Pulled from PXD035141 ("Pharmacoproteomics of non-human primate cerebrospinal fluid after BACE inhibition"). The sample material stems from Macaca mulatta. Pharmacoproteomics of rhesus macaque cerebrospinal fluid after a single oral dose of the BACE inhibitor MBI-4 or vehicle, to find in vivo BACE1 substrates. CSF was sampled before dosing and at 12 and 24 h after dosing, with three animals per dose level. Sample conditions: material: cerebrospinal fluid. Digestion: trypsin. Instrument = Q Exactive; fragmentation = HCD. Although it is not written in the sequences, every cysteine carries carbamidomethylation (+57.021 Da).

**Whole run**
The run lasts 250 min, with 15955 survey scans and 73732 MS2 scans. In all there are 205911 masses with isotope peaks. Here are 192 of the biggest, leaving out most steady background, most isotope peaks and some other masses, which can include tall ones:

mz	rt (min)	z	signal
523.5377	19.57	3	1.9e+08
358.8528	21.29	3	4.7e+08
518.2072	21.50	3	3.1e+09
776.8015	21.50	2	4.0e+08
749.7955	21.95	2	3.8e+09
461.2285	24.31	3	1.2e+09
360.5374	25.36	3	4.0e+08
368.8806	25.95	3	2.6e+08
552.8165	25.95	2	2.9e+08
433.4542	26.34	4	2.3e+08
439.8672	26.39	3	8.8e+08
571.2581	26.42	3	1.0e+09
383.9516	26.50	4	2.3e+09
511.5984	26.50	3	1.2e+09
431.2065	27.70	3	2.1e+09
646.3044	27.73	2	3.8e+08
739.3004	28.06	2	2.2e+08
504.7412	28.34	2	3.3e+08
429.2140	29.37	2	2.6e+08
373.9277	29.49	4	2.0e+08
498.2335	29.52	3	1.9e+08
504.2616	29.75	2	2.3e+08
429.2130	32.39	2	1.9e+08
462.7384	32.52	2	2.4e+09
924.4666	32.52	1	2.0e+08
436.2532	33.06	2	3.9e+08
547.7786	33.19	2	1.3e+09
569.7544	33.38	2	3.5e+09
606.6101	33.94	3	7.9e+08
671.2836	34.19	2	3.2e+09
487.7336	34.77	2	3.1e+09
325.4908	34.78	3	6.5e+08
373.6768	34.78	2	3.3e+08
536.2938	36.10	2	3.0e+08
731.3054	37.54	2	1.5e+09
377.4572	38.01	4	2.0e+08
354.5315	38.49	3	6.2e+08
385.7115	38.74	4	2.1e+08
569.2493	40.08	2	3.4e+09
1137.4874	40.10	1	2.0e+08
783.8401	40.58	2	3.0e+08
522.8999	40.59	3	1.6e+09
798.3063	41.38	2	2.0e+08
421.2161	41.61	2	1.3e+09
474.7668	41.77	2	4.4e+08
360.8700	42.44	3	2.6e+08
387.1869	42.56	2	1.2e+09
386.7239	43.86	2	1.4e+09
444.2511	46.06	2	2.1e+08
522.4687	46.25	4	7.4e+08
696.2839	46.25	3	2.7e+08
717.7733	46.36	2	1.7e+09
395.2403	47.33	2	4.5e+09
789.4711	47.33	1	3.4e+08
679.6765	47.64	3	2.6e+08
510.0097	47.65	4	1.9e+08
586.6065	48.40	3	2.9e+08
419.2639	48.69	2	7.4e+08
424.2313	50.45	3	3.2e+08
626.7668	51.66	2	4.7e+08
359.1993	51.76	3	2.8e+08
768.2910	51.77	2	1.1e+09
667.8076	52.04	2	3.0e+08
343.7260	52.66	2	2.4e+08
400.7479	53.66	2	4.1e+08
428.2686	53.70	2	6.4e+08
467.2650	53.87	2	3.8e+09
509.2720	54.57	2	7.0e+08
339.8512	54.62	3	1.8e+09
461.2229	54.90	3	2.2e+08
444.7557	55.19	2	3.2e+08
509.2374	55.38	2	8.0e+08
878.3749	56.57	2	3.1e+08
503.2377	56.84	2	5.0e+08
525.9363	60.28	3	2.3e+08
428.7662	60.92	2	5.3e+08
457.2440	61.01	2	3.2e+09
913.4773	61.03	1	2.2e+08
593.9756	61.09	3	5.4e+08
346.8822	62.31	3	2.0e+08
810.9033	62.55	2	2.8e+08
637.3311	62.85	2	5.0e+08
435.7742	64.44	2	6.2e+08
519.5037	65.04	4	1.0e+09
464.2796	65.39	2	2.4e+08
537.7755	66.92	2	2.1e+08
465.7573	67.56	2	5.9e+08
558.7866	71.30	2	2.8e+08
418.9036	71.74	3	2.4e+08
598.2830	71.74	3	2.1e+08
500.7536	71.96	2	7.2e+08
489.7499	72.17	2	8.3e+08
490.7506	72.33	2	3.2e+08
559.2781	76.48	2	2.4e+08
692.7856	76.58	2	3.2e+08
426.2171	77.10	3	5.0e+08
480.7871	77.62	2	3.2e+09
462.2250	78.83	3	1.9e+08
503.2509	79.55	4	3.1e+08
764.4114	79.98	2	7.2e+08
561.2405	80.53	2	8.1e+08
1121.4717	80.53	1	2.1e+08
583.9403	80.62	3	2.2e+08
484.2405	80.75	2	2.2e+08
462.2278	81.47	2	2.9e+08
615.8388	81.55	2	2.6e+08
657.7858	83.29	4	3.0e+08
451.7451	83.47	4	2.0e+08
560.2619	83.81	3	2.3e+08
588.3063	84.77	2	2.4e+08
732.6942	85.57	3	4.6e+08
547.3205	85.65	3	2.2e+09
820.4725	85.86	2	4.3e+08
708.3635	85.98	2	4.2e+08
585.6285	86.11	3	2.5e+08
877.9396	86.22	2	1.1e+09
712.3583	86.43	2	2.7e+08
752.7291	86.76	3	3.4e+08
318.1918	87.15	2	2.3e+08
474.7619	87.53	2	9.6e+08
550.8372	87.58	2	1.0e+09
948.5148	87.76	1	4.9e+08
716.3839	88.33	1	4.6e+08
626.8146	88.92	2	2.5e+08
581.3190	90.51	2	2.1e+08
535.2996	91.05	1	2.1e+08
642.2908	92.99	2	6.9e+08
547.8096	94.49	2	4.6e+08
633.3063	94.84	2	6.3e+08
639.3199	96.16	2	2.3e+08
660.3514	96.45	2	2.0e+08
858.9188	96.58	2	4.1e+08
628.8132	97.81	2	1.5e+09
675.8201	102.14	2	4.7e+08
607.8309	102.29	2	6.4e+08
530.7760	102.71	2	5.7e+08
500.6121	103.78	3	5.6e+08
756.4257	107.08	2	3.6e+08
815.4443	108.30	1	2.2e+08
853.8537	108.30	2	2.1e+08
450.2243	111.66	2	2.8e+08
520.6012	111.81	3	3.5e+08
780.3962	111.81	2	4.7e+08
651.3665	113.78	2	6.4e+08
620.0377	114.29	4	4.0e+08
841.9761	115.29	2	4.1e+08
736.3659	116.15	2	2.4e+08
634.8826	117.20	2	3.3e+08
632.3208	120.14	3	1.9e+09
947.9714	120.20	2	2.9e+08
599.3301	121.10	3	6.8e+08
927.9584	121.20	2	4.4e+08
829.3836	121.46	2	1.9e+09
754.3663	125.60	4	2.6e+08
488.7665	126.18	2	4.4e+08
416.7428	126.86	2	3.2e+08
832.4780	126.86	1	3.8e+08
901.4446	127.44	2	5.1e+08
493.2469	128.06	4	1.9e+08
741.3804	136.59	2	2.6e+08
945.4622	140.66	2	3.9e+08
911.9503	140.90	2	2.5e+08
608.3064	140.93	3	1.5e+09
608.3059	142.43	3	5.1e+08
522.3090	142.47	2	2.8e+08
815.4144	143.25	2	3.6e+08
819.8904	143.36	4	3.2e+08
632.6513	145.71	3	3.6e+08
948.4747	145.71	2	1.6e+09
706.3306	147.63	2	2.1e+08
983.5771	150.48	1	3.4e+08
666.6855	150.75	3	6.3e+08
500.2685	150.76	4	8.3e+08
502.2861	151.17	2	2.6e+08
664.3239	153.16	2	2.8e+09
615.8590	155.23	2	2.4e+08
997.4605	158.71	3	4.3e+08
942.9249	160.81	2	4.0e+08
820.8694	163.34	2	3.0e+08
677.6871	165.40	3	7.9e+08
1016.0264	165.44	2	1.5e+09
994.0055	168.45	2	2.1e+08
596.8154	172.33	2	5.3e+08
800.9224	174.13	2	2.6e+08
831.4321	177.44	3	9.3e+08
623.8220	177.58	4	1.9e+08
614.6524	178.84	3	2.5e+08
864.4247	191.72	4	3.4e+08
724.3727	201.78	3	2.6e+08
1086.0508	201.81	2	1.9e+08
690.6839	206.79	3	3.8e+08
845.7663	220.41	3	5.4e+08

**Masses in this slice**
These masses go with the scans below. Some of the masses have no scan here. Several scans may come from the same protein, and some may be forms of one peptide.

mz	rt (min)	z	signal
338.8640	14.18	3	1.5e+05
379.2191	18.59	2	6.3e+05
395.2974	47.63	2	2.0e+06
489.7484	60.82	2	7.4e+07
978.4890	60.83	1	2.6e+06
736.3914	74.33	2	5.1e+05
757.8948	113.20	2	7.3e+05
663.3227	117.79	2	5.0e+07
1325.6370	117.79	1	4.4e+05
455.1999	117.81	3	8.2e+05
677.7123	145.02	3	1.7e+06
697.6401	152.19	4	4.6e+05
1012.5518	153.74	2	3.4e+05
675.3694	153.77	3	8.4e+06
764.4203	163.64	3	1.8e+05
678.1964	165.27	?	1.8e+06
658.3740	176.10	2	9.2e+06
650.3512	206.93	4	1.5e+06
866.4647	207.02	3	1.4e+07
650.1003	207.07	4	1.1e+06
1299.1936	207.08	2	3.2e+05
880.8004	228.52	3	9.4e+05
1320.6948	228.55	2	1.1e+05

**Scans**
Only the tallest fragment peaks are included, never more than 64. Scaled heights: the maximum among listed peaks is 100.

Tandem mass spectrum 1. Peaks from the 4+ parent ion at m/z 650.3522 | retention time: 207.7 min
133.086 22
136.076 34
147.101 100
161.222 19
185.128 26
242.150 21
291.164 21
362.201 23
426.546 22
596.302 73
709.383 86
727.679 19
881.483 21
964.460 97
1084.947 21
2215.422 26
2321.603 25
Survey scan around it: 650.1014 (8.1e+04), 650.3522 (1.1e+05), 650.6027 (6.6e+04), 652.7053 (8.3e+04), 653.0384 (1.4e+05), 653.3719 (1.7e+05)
First choice: LHLETDSPALVALGALDTALYAAGSK via the M+1 peak
Confidence in the match: 0.60
Source protein: Complement C4-B preproprotein (C4B, H9YW54), if the peptide is right
Annotated peaks:
133.086 22 none
136.076 34 imm(Y)
147.101 100 none
161.222 19 none
185.128 26 int. AL
242.150 21 int. ALG
291.164 21 y3
362.201 23 y4
426.546 22 none
596.302 73 y6
709.383 86 y7
727.679 19 none
881.483 21 none
964.460 97 b9
1084.947 21 none
2215.422 26 none
2321.603 25 none

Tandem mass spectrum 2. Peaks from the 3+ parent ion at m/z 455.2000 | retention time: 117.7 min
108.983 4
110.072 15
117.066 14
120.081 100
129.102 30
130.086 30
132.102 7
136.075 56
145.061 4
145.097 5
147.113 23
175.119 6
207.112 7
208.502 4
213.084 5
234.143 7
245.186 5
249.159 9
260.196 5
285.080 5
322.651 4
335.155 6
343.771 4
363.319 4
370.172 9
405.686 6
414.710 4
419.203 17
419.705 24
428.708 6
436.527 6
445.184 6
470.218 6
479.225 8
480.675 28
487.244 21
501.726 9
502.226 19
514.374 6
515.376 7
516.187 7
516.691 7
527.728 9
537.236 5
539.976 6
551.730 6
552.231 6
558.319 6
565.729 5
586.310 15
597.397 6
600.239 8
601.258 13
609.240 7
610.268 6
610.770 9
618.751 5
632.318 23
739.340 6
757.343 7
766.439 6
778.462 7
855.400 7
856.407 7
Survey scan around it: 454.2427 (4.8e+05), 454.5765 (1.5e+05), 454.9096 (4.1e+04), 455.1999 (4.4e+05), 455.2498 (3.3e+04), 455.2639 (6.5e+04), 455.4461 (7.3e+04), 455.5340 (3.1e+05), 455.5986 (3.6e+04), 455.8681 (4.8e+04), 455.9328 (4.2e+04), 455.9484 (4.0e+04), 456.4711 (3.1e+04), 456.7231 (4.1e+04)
First choice: GSFDFPVGDAVSK, carrying a calcium ion in place of two protons (+37.947 Da) at an undetermined site
Confidence in the match: 0.40
Source protein: Complement C4-B preproprotein (C4B, H9YW54), if the peptide is right
Annotated peaks:
108.983 4 none
110.072 15 none
117.066 14 a2
120.081 100 imm(F)
129.102 30 y1-H2O
130.086 30 y1-NH3
132.102 7 none
136.075 56 none
145.061 4 b2
145.097 5 none
147.113 23 y1
175.119 6 none
207.112 7 none
208.502 4 none
213.084 5 none
234.143 7 y2
245.186 5 none
249.159 9 none
260.196 5 none
285.080 5 none
322.651 4 none
335.155 6 none
343.771 4 none
363.319 4 none
370.172 9 none
405.686 6 y8++
414.710 4 none
419.203 17 none
419.705 24 none
428.708 6 none
436.527 6 none
445.184 6 none
470.218 6 y9-H2O++
479.225 8 y9++
480.675 28 none
487.244 21 none
501.726 9 none
502.226 19 none
514.374 6 none
515.376 7 none
516.187 7 none
516.691 7 none
527.728 9 y10-H2O++
537.236 5 none
539.976 6 none
551.730 6 none
552.231 6 none
558.319 6 none
565.729 5 none
586.310 15 none
597.397 6 none
600.239 8 none
601.258 13 y11-H2O++
609.240 7 none
610.268 6 y11++
610.770 9 y11++ isotope
618.751 5 none
632.318 23 none
739.340 6 none
757.343 7 none
766.439 6 none
778.462 7 none
855.400 7 none
856.407 7 none

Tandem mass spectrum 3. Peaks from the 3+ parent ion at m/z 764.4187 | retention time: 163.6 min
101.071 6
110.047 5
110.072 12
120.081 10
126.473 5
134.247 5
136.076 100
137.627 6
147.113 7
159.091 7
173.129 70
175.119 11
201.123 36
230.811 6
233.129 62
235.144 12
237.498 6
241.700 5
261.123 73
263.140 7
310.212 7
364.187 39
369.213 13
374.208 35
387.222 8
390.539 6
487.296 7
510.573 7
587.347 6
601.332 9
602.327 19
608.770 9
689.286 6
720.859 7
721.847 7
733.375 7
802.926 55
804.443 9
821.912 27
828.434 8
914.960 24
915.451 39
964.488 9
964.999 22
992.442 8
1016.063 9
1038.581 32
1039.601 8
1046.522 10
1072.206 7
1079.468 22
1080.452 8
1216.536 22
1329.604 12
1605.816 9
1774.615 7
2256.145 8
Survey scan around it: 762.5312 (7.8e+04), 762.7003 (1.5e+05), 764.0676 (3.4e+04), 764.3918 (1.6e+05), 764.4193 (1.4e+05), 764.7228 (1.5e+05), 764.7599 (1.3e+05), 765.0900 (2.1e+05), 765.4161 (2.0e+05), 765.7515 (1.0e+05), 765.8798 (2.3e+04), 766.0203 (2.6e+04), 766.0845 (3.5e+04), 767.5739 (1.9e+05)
First choice: PYILTVPGHLDEIQLDIQAR
Confidence in the match: 0.30
Source protein: Complement C4-B preproprotein (C4B, H9YW54), if the peptide is right
Annotated peaks:
101.071 6 imm(Q)
110.047 5 none
110.072 12 imm(H)
120.081 10 none
126.473 5 none
134.247 5 none
136.076 100 imm(Y)
137.627 6 none
147.113 7 none
159.091 7 none
173.129 70 none
175.119 11 y1
201.123 36 none
230.811 6 none
233.129 62 a2
235.144 12 none
237.498 6 none
241.700 5 none
261.123 73 b2
263.140 7 none
310.212 7 none
364.187 39 none
369.213 13 none
374.208 35 b3
387.222 8 none
390.539 6 none
487.296 7 b4
510.573 7 none
587.347 6 none
601.332 9 none
602.327 19 y5
608.770 9 none
689.286 6 none
720.859 7 none
721.847 7 none
733.375 7 none
802.926 55 y14++
804.443 9 none
821.912 27 none
828.434 8 none
914.960 24 none
915.451 39 none
964.488 9 none
964.999 22 none
992.442 8 none
1016.063 9 y18++
1038.581 32 none
1039.601 8 none
1046.522 10 none
1072.206 7 none
1079.468 22 none
1080.452 8 none
1216.536 22 none
1329.604 12 none
1605.816 9 none
1774.615 7 none
2256.145 8 none

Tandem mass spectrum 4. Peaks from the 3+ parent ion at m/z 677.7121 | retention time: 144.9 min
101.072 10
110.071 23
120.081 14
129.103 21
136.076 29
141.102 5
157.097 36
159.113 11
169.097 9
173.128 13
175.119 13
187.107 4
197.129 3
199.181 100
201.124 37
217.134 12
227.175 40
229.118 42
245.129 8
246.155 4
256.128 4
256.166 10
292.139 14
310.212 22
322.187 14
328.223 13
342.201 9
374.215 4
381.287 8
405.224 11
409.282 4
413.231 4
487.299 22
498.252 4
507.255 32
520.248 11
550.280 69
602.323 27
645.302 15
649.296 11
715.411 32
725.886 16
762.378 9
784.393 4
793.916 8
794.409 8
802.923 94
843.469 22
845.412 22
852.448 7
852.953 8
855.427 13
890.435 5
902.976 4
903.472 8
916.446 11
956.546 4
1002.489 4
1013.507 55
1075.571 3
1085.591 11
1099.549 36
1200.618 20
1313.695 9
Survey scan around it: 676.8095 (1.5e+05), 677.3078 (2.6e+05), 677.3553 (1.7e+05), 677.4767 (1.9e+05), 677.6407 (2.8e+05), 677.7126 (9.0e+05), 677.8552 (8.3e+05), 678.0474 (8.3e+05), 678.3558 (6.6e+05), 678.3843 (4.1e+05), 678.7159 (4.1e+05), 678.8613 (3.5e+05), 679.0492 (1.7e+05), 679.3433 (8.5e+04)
First choice: ILTVPGHLDEIQLDIQAR
Confidence in the match: 0.99
Source protein: Complement C4-B preproprotein (C4B, H9YW54)
Annotated peaks:
101.072 10 imm(Q)
110.071 23 imm(H)
120.081 14 none
129.103 21 none
136.076 29 none
141.102 5 none
157.097 36 none
159.113 11 none
169.097 9 none
173.128 13 int. TV-CO
175.119 13 y1
187.107 4 none
197.129 3 int. VP
199.181 100 a2
201.124 37 int. TV
217.134 12 none
227.175 40 b2
229.118 42 int. LD
245.129 8 none
246.155 4 y2
256.128 4 none
256.166 10 none
292.139 14 int. PGH
310.212 22 b3-H2O
322.187 14 none
328.223 13 b3
342.201 9 int. LDI
374.215 4 y3
381.287 8 none
405.224 11 int. PGHL
409.282 4 b4-H2O
413.231 4 y7-H2O++
487.299 22 y4
498.252 4 none
507.255 32 none
520.248 11 int. PGHLD
550.280 69 none
602.323 27 y5
645.302 15 none
649.296 11 int. PGHLDE
715.411 32 y6
725.886 16 y12++
762.378 9 none
784.393 4 none
793.916 8 y14-H2O++
794.409 8 y14-NH3++
802.923 94 y14++
843.469 22 y7
845.412 22 none
852.448 7 y15++
852.953 8 y15++ isotope
855.427 13 none
890.435 5 none
902.976 4 y16++
903.472 8 y16++ isotope
916.446 11 none
956.546 4 y8
1002.489 4 none
1013.507 55 none
1075.571 3 b10
1085.591 11 y9
1099.549 36 none
1200.618 20 y10
1313.695 9 y11

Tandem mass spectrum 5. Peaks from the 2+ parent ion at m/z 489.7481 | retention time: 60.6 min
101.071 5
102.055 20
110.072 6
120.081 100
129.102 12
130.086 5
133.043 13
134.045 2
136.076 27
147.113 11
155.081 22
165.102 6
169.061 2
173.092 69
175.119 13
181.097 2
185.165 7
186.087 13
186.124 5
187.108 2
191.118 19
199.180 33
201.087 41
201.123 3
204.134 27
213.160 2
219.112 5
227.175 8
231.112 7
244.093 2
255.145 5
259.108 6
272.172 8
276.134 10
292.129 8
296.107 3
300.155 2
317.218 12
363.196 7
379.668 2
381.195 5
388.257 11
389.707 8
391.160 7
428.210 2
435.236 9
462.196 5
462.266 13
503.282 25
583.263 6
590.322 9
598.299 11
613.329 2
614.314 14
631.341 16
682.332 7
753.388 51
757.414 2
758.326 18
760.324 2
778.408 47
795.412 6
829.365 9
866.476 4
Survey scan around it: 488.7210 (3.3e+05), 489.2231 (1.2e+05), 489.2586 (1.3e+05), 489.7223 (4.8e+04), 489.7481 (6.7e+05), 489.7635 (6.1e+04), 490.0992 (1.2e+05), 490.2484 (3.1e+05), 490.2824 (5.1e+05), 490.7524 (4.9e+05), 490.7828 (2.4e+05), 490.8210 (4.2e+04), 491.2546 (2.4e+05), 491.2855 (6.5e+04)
First choice: AEFQDALGK
Confidence in the match: 0.99
Source protein: Complement C4-B preproprotein (C4B, H9YW54)
Annotated peaks:
101.071 5 imm(Q)
102.055 20 imm(E)
110.072 6 none
120.081 100 imm(F)
129.102 12 y1-H2O
130.086 5 y1-NH3
133.043 13 none
134.045 2 none
136.076 27 none
147.113 11 y1
155.081 22 none
165.102 6 none
169.061 2 none
173.092 69 a2
175.119 13 none
181.097 2 none
185.165 7 none
186.087 13 none
186.124 5 y2-H2O
187.108 2 y2-NH3
191.118 19 none
199.180 33 none
201.087 41 b2
201.123 3 none
204.134 27 y2
213.160 2 none
219.112 5 none
227.175 8 none
231.112 7 none
244.093 2 int. QD
255.145 5 none
259.108 6 none
272.172 8 none
276.134 10 int. FQ
292.129 8 none
296.107 3 none
300.155 2 int. DAL
317.218 12 y3
363.196 7 none
379.668 2 none
381.195 5 y7-NH3++
388.257 11 y4
389.707 8 y7++
391.160 7 int. FQD
428.210 2 int. QDAL
435.236 9 none
462.196 5 int. FQDA
462.266 13 none
503.282 25 y5
583.263 6 none
590.322 9 none
598.299 11 none
613.329 2 y6-H2O
614.314 14 y6-NH3
631.341 16 y6
682.332 7 none
753.388 51 none
757.414 2 none
758.326 18 none
760.324 2 none
778.408 47 y7
795.412 6 none
829.365 9 none
866.476 4 none
Likely interfering peptide: FACYYPR, charge 2, m/z 488.72; its peaks: y1 at 175.119 | b2 at 219.112 | y2 at 272.172 | y3 at 435.236 | y4 at 598.299 | y5 at 758.326 | y6 at 829.365

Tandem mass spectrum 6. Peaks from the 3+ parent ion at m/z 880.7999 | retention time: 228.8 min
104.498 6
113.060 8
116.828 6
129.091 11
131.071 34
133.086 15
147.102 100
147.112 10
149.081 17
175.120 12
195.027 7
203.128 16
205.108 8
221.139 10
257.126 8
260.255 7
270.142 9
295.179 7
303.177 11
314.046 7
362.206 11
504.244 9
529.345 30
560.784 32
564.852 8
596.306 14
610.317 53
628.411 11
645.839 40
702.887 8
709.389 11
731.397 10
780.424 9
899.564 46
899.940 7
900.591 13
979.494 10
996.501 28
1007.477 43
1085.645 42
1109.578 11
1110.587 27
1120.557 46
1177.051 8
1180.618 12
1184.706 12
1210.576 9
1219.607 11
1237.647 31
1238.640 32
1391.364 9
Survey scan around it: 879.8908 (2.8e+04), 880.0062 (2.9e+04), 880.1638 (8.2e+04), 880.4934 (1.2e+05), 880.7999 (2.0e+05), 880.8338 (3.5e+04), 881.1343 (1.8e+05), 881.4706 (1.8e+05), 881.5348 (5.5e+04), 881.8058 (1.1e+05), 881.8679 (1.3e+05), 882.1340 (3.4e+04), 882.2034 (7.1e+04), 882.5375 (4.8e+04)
First choice: [+43.0058]-LHLETDSPALVALGALDTALYAAGSK
Confidence in the match: 0.85
Source protein: Complement C4-B preproprotein (C4B, H9YW54)
Annotated peaks:
104.498 6 none
113.060 8 none
116.828 6 none
129.091 11 none
131.071 34 none
133.086 15 none
147.102 100 none
147.112 10 y1
149.081 17 none
175.120 12 none
195.027 7 none
203.128 16 none
205.108 8 none
221.139 10 none
257.126 8 none
260.255 7 none
270.142 9 none
295.179 7 none
303.177 11 none
314.046 7 none
362.206 11 y4
504.244 9 b9++
529.345 30 none
560.784 32 b10++
564.852 8 none
596.306 14 y6
610.317 53 b11++
628.411 11 none
645.839 40 b12++
702.887 8 none
709.389 11 y7
731.397 10 none
780.424 9 y8
899.564 46 none
899.940 7 none
900.591 13 none
979.494 10 none
996.501 28 y10
1007.477 43 b9
1085.645 42 none
1109.578 11 y11
1110.587 27 none
1120.557 46 b10
1177.051 8 none
1180.618 12 y12
1184.706 12 none
1210.576 9 none
1219.607 11 none
1237.647 31 y13
1238.640 32 b25-H2O++
1391.364 9 none

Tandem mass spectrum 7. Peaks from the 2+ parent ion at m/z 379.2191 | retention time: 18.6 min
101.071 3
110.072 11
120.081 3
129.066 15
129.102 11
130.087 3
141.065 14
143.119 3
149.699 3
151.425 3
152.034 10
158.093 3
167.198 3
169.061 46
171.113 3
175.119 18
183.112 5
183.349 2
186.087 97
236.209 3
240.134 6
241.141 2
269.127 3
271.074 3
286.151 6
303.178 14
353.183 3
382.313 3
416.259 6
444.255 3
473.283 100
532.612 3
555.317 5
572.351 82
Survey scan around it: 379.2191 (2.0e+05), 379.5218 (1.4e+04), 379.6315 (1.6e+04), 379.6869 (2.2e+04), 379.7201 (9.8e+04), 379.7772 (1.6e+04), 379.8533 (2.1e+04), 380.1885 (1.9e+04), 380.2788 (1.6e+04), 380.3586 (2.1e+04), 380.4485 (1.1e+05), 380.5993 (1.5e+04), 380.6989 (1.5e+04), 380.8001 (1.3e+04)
First choice: GQVGLQR
Confidence in the match: 0.99
Source protein: Complement C4-B preproprotein (C4B, H9YW54)
Annotated peaks:
101.071 3 imm(Q)
110.072 11 none
120.081 3 none
129.066 15 none
129.102 11 none
130.087 3 none
141.065 14 none
143.119 3 int. GL-CO
149.699 3 none
151.425 3 none
152.034 10 none
158.093 3 a2
167.198 3 none
169.061 46 b2-NH3
171.113 3 int. GL
175.119 18 y1
183.112 5 none
183.349 2 none
186.087 97 b2
236.209 3 none
240.134 6 none
241.141 2 none
269.127 3 none
271.074 3 none
286.151 6 y2-NH3
303.178 14 y2
353.183 3 none
382.313 3 none
416.259 6 y3
444.255 3 none
473.283 100 y4
532.612 3 none
555.317 5 none
572.351 82 y5

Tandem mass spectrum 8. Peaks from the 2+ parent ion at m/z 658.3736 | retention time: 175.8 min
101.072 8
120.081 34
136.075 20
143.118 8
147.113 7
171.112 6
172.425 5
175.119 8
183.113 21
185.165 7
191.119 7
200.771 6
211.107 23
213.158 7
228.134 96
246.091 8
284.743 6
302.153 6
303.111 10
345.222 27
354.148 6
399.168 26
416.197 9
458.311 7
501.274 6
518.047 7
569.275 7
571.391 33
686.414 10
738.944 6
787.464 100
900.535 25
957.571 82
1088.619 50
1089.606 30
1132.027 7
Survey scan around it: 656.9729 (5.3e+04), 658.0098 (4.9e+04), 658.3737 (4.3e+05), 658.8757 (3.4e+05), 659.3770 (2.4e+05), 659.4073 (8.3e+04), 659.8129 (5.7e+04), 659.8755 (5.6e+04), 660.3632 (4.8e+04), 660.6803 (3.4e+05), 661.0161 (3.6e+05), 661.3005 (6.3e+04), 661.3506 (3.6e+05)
First choice: LNMGITDLLGLR
Confidence in the match: 0.99
Source protein: Complement C4-B preproprotein (C4B, H9YW54)
Annotated peaks:
101.072 8 none
120.081 34 none
136.075 20 none
143.118 8 int. GI-CO
147.113 7 none
171.112 6 int. GI
172.425 5 none
175.119 8 y1
183.113 21 none
185.165 7 none
191.119 7 none
200.771 6 none
211.107 23 b2-NH3
213.158 7 none
228.134 96 b2
246.091 8 int. NM
284.743 6 none
302.153 6 int. MGI
303.111 10 int. NMG
345.222 27 y3
354.148 6 none
399.168 26 b4-NH3
416.197 9 b4
458.311 7 y4
501.274 6 none
518.047 7 none
569.275 7 none
571.391 33 y5
686.414 10 y6
738.944 6 none
787.464 100 y7
900.535 25 y8
957.571 82 y9
1088.619 50 y10
1089.606 30 none
1132.027 7 none

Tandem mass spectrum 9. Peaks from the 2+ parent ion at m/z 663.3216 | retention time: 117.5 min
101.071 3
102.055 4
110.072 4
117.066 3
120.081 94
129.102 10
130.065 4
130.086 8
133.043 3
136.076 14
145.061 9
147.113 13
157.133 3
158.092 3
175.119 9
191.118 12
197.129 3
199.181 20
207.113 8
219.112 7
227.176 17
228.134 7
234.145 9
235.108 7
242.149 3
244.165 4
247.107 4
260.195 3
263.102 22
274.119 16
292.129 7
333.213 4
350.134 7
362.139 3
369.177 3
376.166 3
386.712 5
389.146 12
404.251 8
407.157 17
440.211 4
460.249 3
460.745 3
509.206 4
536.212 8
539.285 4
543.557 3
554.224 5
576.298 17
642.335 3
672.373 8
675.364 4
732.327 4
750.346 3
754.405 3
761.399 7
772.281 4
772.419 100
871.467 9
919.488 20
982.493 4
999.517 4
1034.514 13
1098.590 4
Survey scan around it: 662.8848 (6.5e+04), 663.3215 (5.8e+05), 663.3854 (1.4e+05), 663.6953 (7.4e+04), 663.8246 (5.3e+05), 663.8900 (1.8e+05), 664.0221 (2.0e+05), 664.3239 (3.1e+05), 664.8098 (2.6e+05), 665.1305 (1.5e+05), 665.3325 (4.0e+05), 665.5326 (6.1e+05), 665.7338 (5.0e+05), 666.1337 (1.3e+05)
First choice: GSFDFPVGDAVSK
Confidence in the match: 0.99
Source protein: Complement C4-B preproprotein (C4B, H9YW54)
Annotated peaks:
101.071 3 none
102.055 4 none
110.072 4 none
117.066 3 a2
120.081 94 imm(F)
129.102 10 y1-H2O
130.065 4 none
130.086 8 y1-NH3
133.043 3 none
136.076 14 none
145.061 9 b2
147.113 13 y1
157.133 3 none
158.092 3 none
175.119 9 none
191.118 12 none
197.129 3 int. PV
199.181 20 none
207.113 8 int. SF-CO
219.112 7 none
227.176 17 none
228.134 7 none
234.145 9 y2
235.108 7 int. SF
242.149 3 none
244.165 4 none
247.107 4 none
260.195 3 none
263.102 22 int. FD
274.119 16 b3-H2O
292.129 7 b3
333.213 4 y3
350.134 7 int. SFD
362.139 3 none
369.177 3 int. PVGD
376.166 3 none
386.712 5 y8++
389.146 12 b4-H2O
404.251 8 y4
407.157 17 b4
440.211 4 int. PVGDA
460.249 3 y9++
460.745 3 none
509.206 4 none
536.212 8 b5-H2O
539.285 4 int. PVGDAV
543.557 3 none
554.224 5 b5
576.298 17 y6
642.335 3 none
672.373 8 none
675.364 4 y7
732.327 4 b7-H2O
750.346 3 b7
754.405 3 y8-H2O
761.399 7 none
772.281 4 none
772.419 100 y8
871.467 9 none
919.488 20 y9
982.493 4 none
999.517 4 none
1034.514 13 y10
1098.590 4 none

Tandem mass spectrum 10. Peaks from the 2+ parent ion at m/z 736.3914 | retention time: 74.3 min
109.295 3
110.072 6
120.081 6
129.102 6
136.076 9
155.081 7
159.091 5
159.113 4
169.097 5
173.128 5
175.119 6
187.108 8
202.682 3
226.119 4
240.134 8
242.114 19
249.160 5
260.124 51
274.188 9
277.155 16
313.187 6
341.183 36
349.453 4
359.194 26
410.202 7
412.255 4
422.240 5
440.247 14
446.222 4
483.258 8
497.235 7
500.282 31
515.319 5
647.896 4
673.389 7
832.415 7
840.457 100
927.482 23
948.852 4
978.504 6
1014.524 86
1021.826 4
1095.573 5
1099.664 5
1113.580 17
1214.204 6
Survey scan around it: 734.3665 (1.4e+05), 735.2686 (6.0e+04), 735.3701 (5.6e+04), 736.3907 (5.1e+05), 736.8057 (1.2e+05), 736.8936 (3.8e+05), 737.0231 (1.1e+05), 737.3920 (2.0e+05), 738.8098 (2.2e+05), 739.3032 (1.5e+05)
First choice: VSATVSSPGSVPEVR
Confidence in the match: 0.99
Source protein: Complement C4-B preproprotein (C4B, H9YW54)
Annotated peaks:
109.295 3 none
110.072 6 none
120.081 6 none
129.102 6 none
136.076 9 none
155.081 7 int. PG
159.091 5 none
159.113 4 a2
169.097 5 b2-H2O
173.128 5 none
175.119 6 y1
187.108 8 b2
202.682 3 none
226.119 4 none
240.134 8 b3-H2O
242.114 19 int. SPG
249.160 5 none
260.124 51 int. SAT
274.188 9 y2
277.155 16 none
313.187 6 none
341.183 36 b4-H2O
349.453 4 none
359.194 26 b4
410.202 7 none
412.255 4 none
422.240 5 none
440.247 14 b5-H2O
446.222 4 none
483.258 8 y4-NH3
497.235 7 none
500.282 31 y4
515.319 5 none
647.896 4 none
673.389 7 none
832.415 7 none
840.457 100 y8
927.482 23 y9
948.852 4 none
978.504 6 none
1014.524 86 y10
1021.826 4 none
1095.573 5 y11-H2O
1099.664 5 none
1113.580 17 y11
1214.204 6 none

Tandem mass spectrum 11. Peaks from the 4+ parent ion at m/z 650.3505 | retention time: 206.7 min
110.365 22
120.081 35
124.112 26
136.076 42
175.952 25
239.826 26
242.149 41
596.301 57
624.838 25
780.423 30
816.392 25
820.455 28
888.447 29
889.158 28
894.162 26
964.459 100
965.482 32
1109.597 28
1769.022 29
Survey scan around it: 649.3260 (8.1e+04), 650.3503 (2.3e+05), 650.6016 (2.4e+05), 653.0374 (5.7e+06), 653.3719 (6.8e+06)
First choice: LHLETDSPALVALGALDTALYAAGSK via the M+1 peak
Confidence in the match: 0.60
Source protein: Complement C4-B preproprotein (C4B, H9YW54), if the peptide is right
Annotated peaks:
110.365 22 none
120.081 35 none
124.112 26 none
136.076 42 imm(Y)
175.952 25 none
239.826 26 none
242.149 41 int. ALG
596.301 57 y6
624.838 25 none
780.423 30 y8
816.392 25 none
820.455 28 none
888.447 29 none
889.158 28 none
894.162 26 none
964.459 100 b9
965.482 32 none
1109.597 28 y11
1769.022 29 none

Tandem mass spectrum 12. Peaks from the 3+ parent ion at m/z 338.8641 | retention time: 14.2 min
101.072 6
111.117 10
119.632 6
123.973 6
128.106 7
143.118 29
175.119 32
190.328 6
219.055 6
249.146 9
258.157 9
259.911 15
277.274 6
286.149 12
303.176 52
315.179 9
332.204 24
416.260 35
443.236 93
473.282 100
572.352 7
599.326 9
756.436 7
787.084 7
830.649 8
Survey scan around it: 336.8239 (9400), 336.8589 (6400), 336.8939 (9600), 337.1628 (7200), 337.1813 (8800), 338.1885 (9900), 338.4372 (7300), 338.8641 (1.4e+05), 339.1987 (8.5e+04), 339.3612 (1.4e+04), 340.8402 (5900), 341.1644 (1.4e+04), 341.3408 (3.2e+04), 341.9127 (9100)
Compared with scan 7, the neutral mass is about 257.15 Da heavier. Shared peaks include that scan's y1, y2, y3, y4 and y5. Moved by the same mass: that scan's b2 to 443.236 (b4 here).
First choice: TRGQVGLQR
Confidence in the match: 0.99
Source protein: Complement C4-B preproprotein (C4B, H9YW54)
Annotated peaks:
101.072 6 imm(Q)
111.117 10 none
119.632 6 none
123.973 6 none
128.106 7 none
143.118 29 none
175.119 32 y1
190.328 6 none
219.055 6 none
249.146 9 none
258.157 9 b2
259.911 15 none
277.274 6 none
286.149 12 y2-NH3
303.176 52 y2
315.179 9 b3
332.204 24 none
416.260 35 y3
443.236 93 b4
473.282 100 y4
572.352 7 y5
599.326 9 b6
756.436 7 none
787.084 7 none
830.649 8 none

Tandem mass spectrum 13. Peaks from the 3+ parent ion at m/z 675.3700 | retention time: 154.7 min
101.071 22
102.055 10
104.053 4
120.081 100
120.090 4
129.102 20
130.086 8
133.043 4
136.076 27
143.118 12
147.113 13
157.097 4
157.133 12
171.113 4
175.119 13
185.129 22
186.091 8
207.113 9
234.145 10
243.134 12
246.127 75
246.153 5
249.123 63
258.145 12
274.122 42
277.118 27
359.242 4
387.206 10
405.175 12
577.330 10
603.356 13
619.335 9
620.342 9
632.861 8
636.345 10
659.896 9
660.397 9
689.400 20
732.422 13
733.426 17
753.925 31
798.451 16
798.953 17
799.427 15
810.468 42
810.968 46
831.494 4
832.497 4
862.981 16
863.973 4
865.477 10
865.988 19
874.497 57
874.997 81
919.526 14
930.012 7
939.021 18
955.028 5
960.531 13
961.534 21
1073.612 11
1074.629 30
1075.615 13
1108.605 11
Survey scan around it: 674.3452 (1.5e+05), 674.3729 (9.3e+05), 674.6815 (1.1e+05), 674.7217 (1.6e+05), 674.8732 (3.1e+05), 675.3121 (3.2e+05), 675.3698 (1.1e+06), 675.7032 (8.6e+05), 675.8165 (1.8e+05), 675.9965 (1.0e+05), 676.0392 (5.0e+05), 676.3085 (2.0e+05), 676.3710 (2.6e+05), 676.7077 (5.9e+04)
First choice: FEQLELRPVLYNYLAR
Confidence in the match: 0.99
Source protein: Complement C4-B preproprotein (C4B, H9YW54)
Annotated peaks:
101.071 22 imm(Q)
102.055 10 imm(E)
104.053 4 none
120.081 100 imm(F)
120.090 4 none
129.102 20 none
130.086 8 none
133.043 4 none
136.076 27 imm(Y)
143.118 12 none
147.113 13 none
157.097 4 none
157.133 12 int. LA-CO
171.113 4 none
175.119 13 y1
185.129 22 int. LA
186.091 8 none
207.113 9 none
234.145 10 none
243.134 12 int. LE
246.127 75 none
246.153 5 y2
249.123 63 a2
258.145 12 none
274.122 42 none
277.118 27 b2
359.242 4 y3
387.206 10 none
405.175 12 b3
577.330 10 none
603.356 13 none
619.335 9 none
620.342 9 none
632.861 8 y10++
636.345 10 y5
659.896 9 none
660.397 9 none
689.400 20 y11++
732.422 13 none
733.426 17 none
753.925 31 y12++
798.451 16 none
798.953 17 none
799.427 15 none
810.468 42 y13++
810.968 46 y13++ isotope
831.494 4 none
832.497 4 none
862.981 16 none
863.973 4 none
865.477 10 y14-H2O++
865.988 19 y14-NH3++
874.497 57 y14++
874.997 81 y14++ isotope
919.526 14 none
930.012 7 y15-H2O++
939.021 18 y15++
955.028 5 none
960.531 13 none
961.534 21 none
1073.612 11 none
1074.629 30 none
1075.615 13 none
1108.605 11 y9

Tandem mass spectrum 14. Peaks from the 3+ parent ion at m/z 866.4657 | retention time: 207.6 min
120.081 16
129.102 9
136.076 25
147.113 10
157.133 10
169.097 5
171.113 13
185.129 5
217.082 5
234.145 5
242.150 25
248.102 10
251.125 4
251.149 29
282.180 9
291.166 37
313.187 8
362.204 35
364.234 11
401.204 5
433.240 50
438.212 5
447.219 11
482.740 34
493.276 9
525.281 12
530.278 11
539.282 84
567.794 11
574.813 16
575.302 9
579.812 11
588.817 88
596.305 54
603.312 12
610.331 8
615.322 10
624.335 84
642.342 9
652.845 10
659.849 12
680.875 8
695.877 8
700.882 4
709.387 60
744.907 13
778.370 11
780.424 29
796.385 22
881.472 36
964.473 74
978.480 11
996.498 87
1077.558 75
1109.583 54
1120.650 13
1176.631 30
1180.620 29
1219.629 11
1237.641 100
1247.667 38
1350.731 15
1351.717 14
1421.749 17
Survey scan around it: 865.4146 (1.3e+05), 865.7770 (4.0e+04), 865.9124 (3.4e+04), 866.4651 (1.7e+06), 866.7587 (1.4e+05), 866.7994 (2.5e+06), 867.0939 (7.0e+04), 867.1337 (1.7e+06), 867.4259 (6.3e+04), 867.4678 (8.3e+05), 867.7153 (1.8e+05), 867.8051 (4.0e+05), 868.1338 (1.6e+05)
Compared with scan 6, this peptide measures about 43.00 Da lighter. Recurring here: that scan's y4, y6, y7, y8, y10, y11, y12 and y13. Moved by the same mass, divided by the ion's charge: that scan's b9 to 964.473, b9++ to 482.740, b10 to 1077.558, b10++ to 539.282, b11++ to 588.817.
First choice: LHLETDSPALVALGALDTALYAAGSK
Confidence in the match: 0.99
Source protein: Complement C4-B preproprotein (C4B, H9YW54)
Annotated peaks:
120.081 16 none
129.102 9 y1-H2O
136.076 25 imm(Y)
147.113 10 y1
157.133 10 int. AL-CO
169.097 5 int. PA
171.113 13 int. VA
185.129 5 int. AL
217.082 5 int. TD
234.145 5 y2
242.150 25 int. ALG
248.102 10 none
251.125 4 none
251.149 29 b2
282.180 9 int. PAL
291.166 37 y3
313.187 8 int. ALGA
362.204 35 y4
364.234 11 b3
401.204 5 int. ALDT
433.240 50 y5
438.212 5 b8-H2O++
447.219 11 b8++
482.740 34 b9++
493.276 9 b4
525.281 12 none
530.278 11 b10-H2O++
539.282 84 b10++
567.794 11 none
574.813 16 none
575.302 9 none
579.812 11 b11-H2O++
588.817 88 b11++
596.305 54 y6
603.312 12 none
610.331 8 none
615.322 10 none
624.335 84 b12++
642.342 9 none
652.845 10 none
659.849 12 none
680.875 8 b13++
695.877 8 none
700.882 4 none
709.387 60 y7
744.907 13 b15++
778.370 11 b7-H2O
780.424 29 y8
796.385 22 b7
881.472 36 y9
964.473 74 b9
978.480 11 y10-H2O
996.498 87 y10
1077.558 75 b10
1109.583 54 y11
1120.650 13 none
1176.631 30 b11
1180.620 29 y12
1219.629 11 y13-H2O
1237.641 100 y13
1247.667 38 b12
1350.731 15 y14
1351.717 14 none
1421.749 17 none

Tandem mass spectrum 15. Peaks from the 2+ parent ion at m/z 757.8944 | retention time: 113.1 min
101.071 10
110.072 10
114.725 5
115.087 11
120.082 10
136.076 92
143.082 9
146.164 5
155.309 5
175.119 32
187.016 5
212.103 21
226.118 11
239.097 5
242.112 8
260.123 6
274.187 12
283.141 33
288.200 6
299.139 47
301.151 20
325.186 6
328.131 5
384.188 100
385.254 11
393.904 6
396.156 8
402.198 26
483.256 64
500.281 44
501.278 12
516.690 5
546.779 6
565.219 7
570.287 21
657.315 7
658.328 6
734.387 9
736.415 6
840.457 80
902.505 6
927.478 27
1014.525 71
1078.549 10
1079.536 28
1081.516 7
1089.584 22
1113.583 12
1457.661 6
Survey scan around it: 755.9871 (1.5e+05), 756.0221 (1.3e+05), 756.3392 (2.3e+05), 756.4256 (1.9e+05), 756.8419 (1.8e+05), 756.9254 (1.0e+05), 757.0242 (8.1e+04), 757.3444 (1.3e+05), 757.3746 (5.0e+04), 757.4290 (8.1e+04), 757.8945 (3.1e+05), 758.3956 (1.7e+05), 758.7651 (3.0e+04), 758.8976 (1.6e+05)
Compared with scan 10, this peptide measures about 43.01 Da heavier. Recurring here: scan 10's y1, y2, y4, y8, y9, y10 and y11. Shifted by that mass: that scan's b4 to 402.198.
First choice: [+43.0058]-VSATVSSPGSVPEVR
Confidence in the match: 0.90
Source protein: Complement C4-B preproprotein (C4B, H9YW54)
Annotated peaks:
101.071 10 none
110.072 10 none
114.725 5 none
115.087 11 a1
120.082 10 none
136.076 92 none
143.082 9 b1
146.164 5 none
155.309 5 none
175.119 32 y1
187.016 5 none
212.103 21 b2-H2O
226.118 11 none
239.097 5 none
242.112 8 int. SPG
260.123 6 int. SAT
274.187 12 y2
283.141 33 b3-H2O
288.200 6 none
299.139 47 none
301.151 20 b3
325.186 6 none
328.131 5 none
384.188 100 b4-H2O
385.254 11 none
393.904 6 none
396.156 8 none
402.198 26 b4
483.256 64 b5-H2O
500.281 44 y4
501.278 12 none
516.690 5 none
546.779 6 none
565.219 7 none
570.287 21 b6-H2O
657.315 7 b7-H2O
658.328 6 none
734.387 9 none
736.415 6 none
840.457 80 y8
902.505 6 none
927.478 27 y9
1014.525 71 y10
1078.549 10 none
1079.536 28 none
1081.516 7 none
1089.584 22 none
1113.583 12 y11
1457.661 6 none

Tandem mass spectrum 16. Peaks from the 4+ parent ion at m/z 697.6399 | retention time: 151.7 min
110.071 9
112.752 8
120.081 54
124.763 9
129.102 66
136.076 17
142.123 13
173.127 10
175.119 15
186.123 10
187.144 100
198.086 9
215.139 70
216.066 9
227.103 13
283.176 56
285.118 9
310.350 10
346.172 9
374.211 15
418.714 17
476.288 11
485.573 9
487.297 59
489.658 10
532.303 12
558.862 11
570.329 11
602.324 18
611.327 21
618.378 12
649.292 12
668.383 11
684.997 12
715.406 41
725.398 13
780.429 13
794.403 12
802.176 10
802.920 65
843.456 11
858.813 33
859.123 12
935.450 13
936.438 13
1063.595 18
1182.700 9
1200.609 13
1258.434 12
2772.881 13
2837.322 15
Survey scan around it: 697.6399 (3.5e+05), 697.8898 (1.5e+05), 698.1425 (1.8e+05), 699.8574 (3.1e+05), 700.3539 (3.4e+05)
Relative to scan 4, the neutral mass is about 756.42 Da heavier. Recurring here: that scan's y1, y3, y4, y5, y6, y7, y10 and y14++.
First choice: ITPGKPYILTVPGHLDEIQLDIQAR
Confidence in the match: 0.90
Source protein: Complement C4-B preproprotein (C4B, H9YW54)
Annotated peaks:
110.071 9 imm(H)
112.752 8 none
120.081 54 none
124.763 9 none
129.102 66 none
136.076 17 imm(Y)
142.123 13 none
173.127 10 none
175.119 15 y1
186.123 10 int. GK
187.144 100 a2
198.086 9 none
215.139 70 b2
216.066 9 none
227.103 13 none
283.176 56 int. PGK
285.118 9 none
310.350 10 none
346.172 9 none
374.211 15 y3
418.714 17 none
476.288 11 none
485.573 9 none
487.297 59 y4
489.658 10 none
532.303 12 none
558.862 11 none
570.329 11 none
602.324 18 y5
611.327 21 b17+++
618.378 12 none
649.292 12 int. PGHLDE
668.383 11 none
684.997 12 none
715.406 41 y6
725.398 13 none
780.429 13 none
794.403 12 y14-NH3++
802.176 10 none
802.920 65 y14++
843.456 11 y7
858.813 33 none
859.123 12 none
935.450 13 none
936.438 13 none
1063.595 18 none
1182.700 9 none
1200.609 13 y10
1258.434 12 none
2772.881 13 none
2837.322 15 none

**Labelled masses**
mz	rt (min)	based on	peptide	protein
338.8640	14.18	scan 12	TRGQVGLQR	C4B
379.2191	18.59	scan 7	GQVGLQR	C4B
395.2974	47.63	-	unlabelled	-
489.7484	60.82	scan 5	AEFQDALGK	C4B
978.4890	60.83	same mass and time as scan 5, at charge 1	AEFQDALGK	C4B
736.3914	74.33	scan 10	VSATVSSPGSVPEVR	C4B
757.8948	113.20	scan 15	[+43.0058]-VSATVSSPGSVPEVR	C4B
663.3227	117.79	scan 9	GSFDFPVGDAVSK	C4B
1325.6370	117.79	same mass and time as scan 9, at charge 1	GSFDFPVGDAVSK	C4B
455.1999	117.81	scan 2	GSFDFPVGDAVSK with a calcium ion in place of two protons (+37.947 Da) (unlocalised) (only a guess)	C4B, if the peptide is right
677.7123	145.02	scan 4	ILTVPGHLDEIQLDIQAR	C4B
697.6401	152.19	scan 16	ITPGKPYILTVPGHLDEIQLDIQAR	C4B
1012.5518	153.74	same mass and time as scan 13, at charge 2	FEQLELRPVLYNYLAR	C4B
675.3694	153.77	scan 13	FEQLELRPVLYNYLAR	C4B
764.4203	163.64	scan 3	PYILTVPGHLDEIQLDIQAR (only a guess)	C4B, if the peptide is right
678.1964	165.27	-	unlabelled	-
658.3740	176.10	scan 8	LNMGITDLLGLR	C4B
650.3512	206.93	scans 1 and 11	LHLETDSPALVALGALDTALYAAGSK via the M+1 peak (uncertain)	C4B, if the peptide is right
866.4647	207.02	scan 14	LHLETDSPALVALGALDTALYAAGSK	C4B
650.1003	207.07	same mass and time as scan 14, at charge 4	LHLETDSPALVALGALDTALYAAGSK	C4B
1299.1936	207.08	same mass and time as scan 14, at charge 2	LHLETDSPALVALGALDTALYAAGSK	C4B
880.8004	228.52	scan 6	[+43.0058]-LHLETDSPALVALGALDTALYAAGSK	C4B
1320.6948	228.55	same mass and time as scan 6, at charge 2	[+43.0058]-LHLETDSPALVALGALDTALYAAGSK	C4B

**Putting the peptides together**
- Scans 4, 5, 6, 7, 8, 9, 10, 12, 13, 14, 15 and 16: 10 peptides of Complement C4-B preproprotein (C4B, H9YW54). These scans cover residues 245-269, 317-337, 405-419, 589-614, 748-756, 846-861 and 917-929 of its 1744 residues. Scans 1, 2, 3 and 11 may belong here too.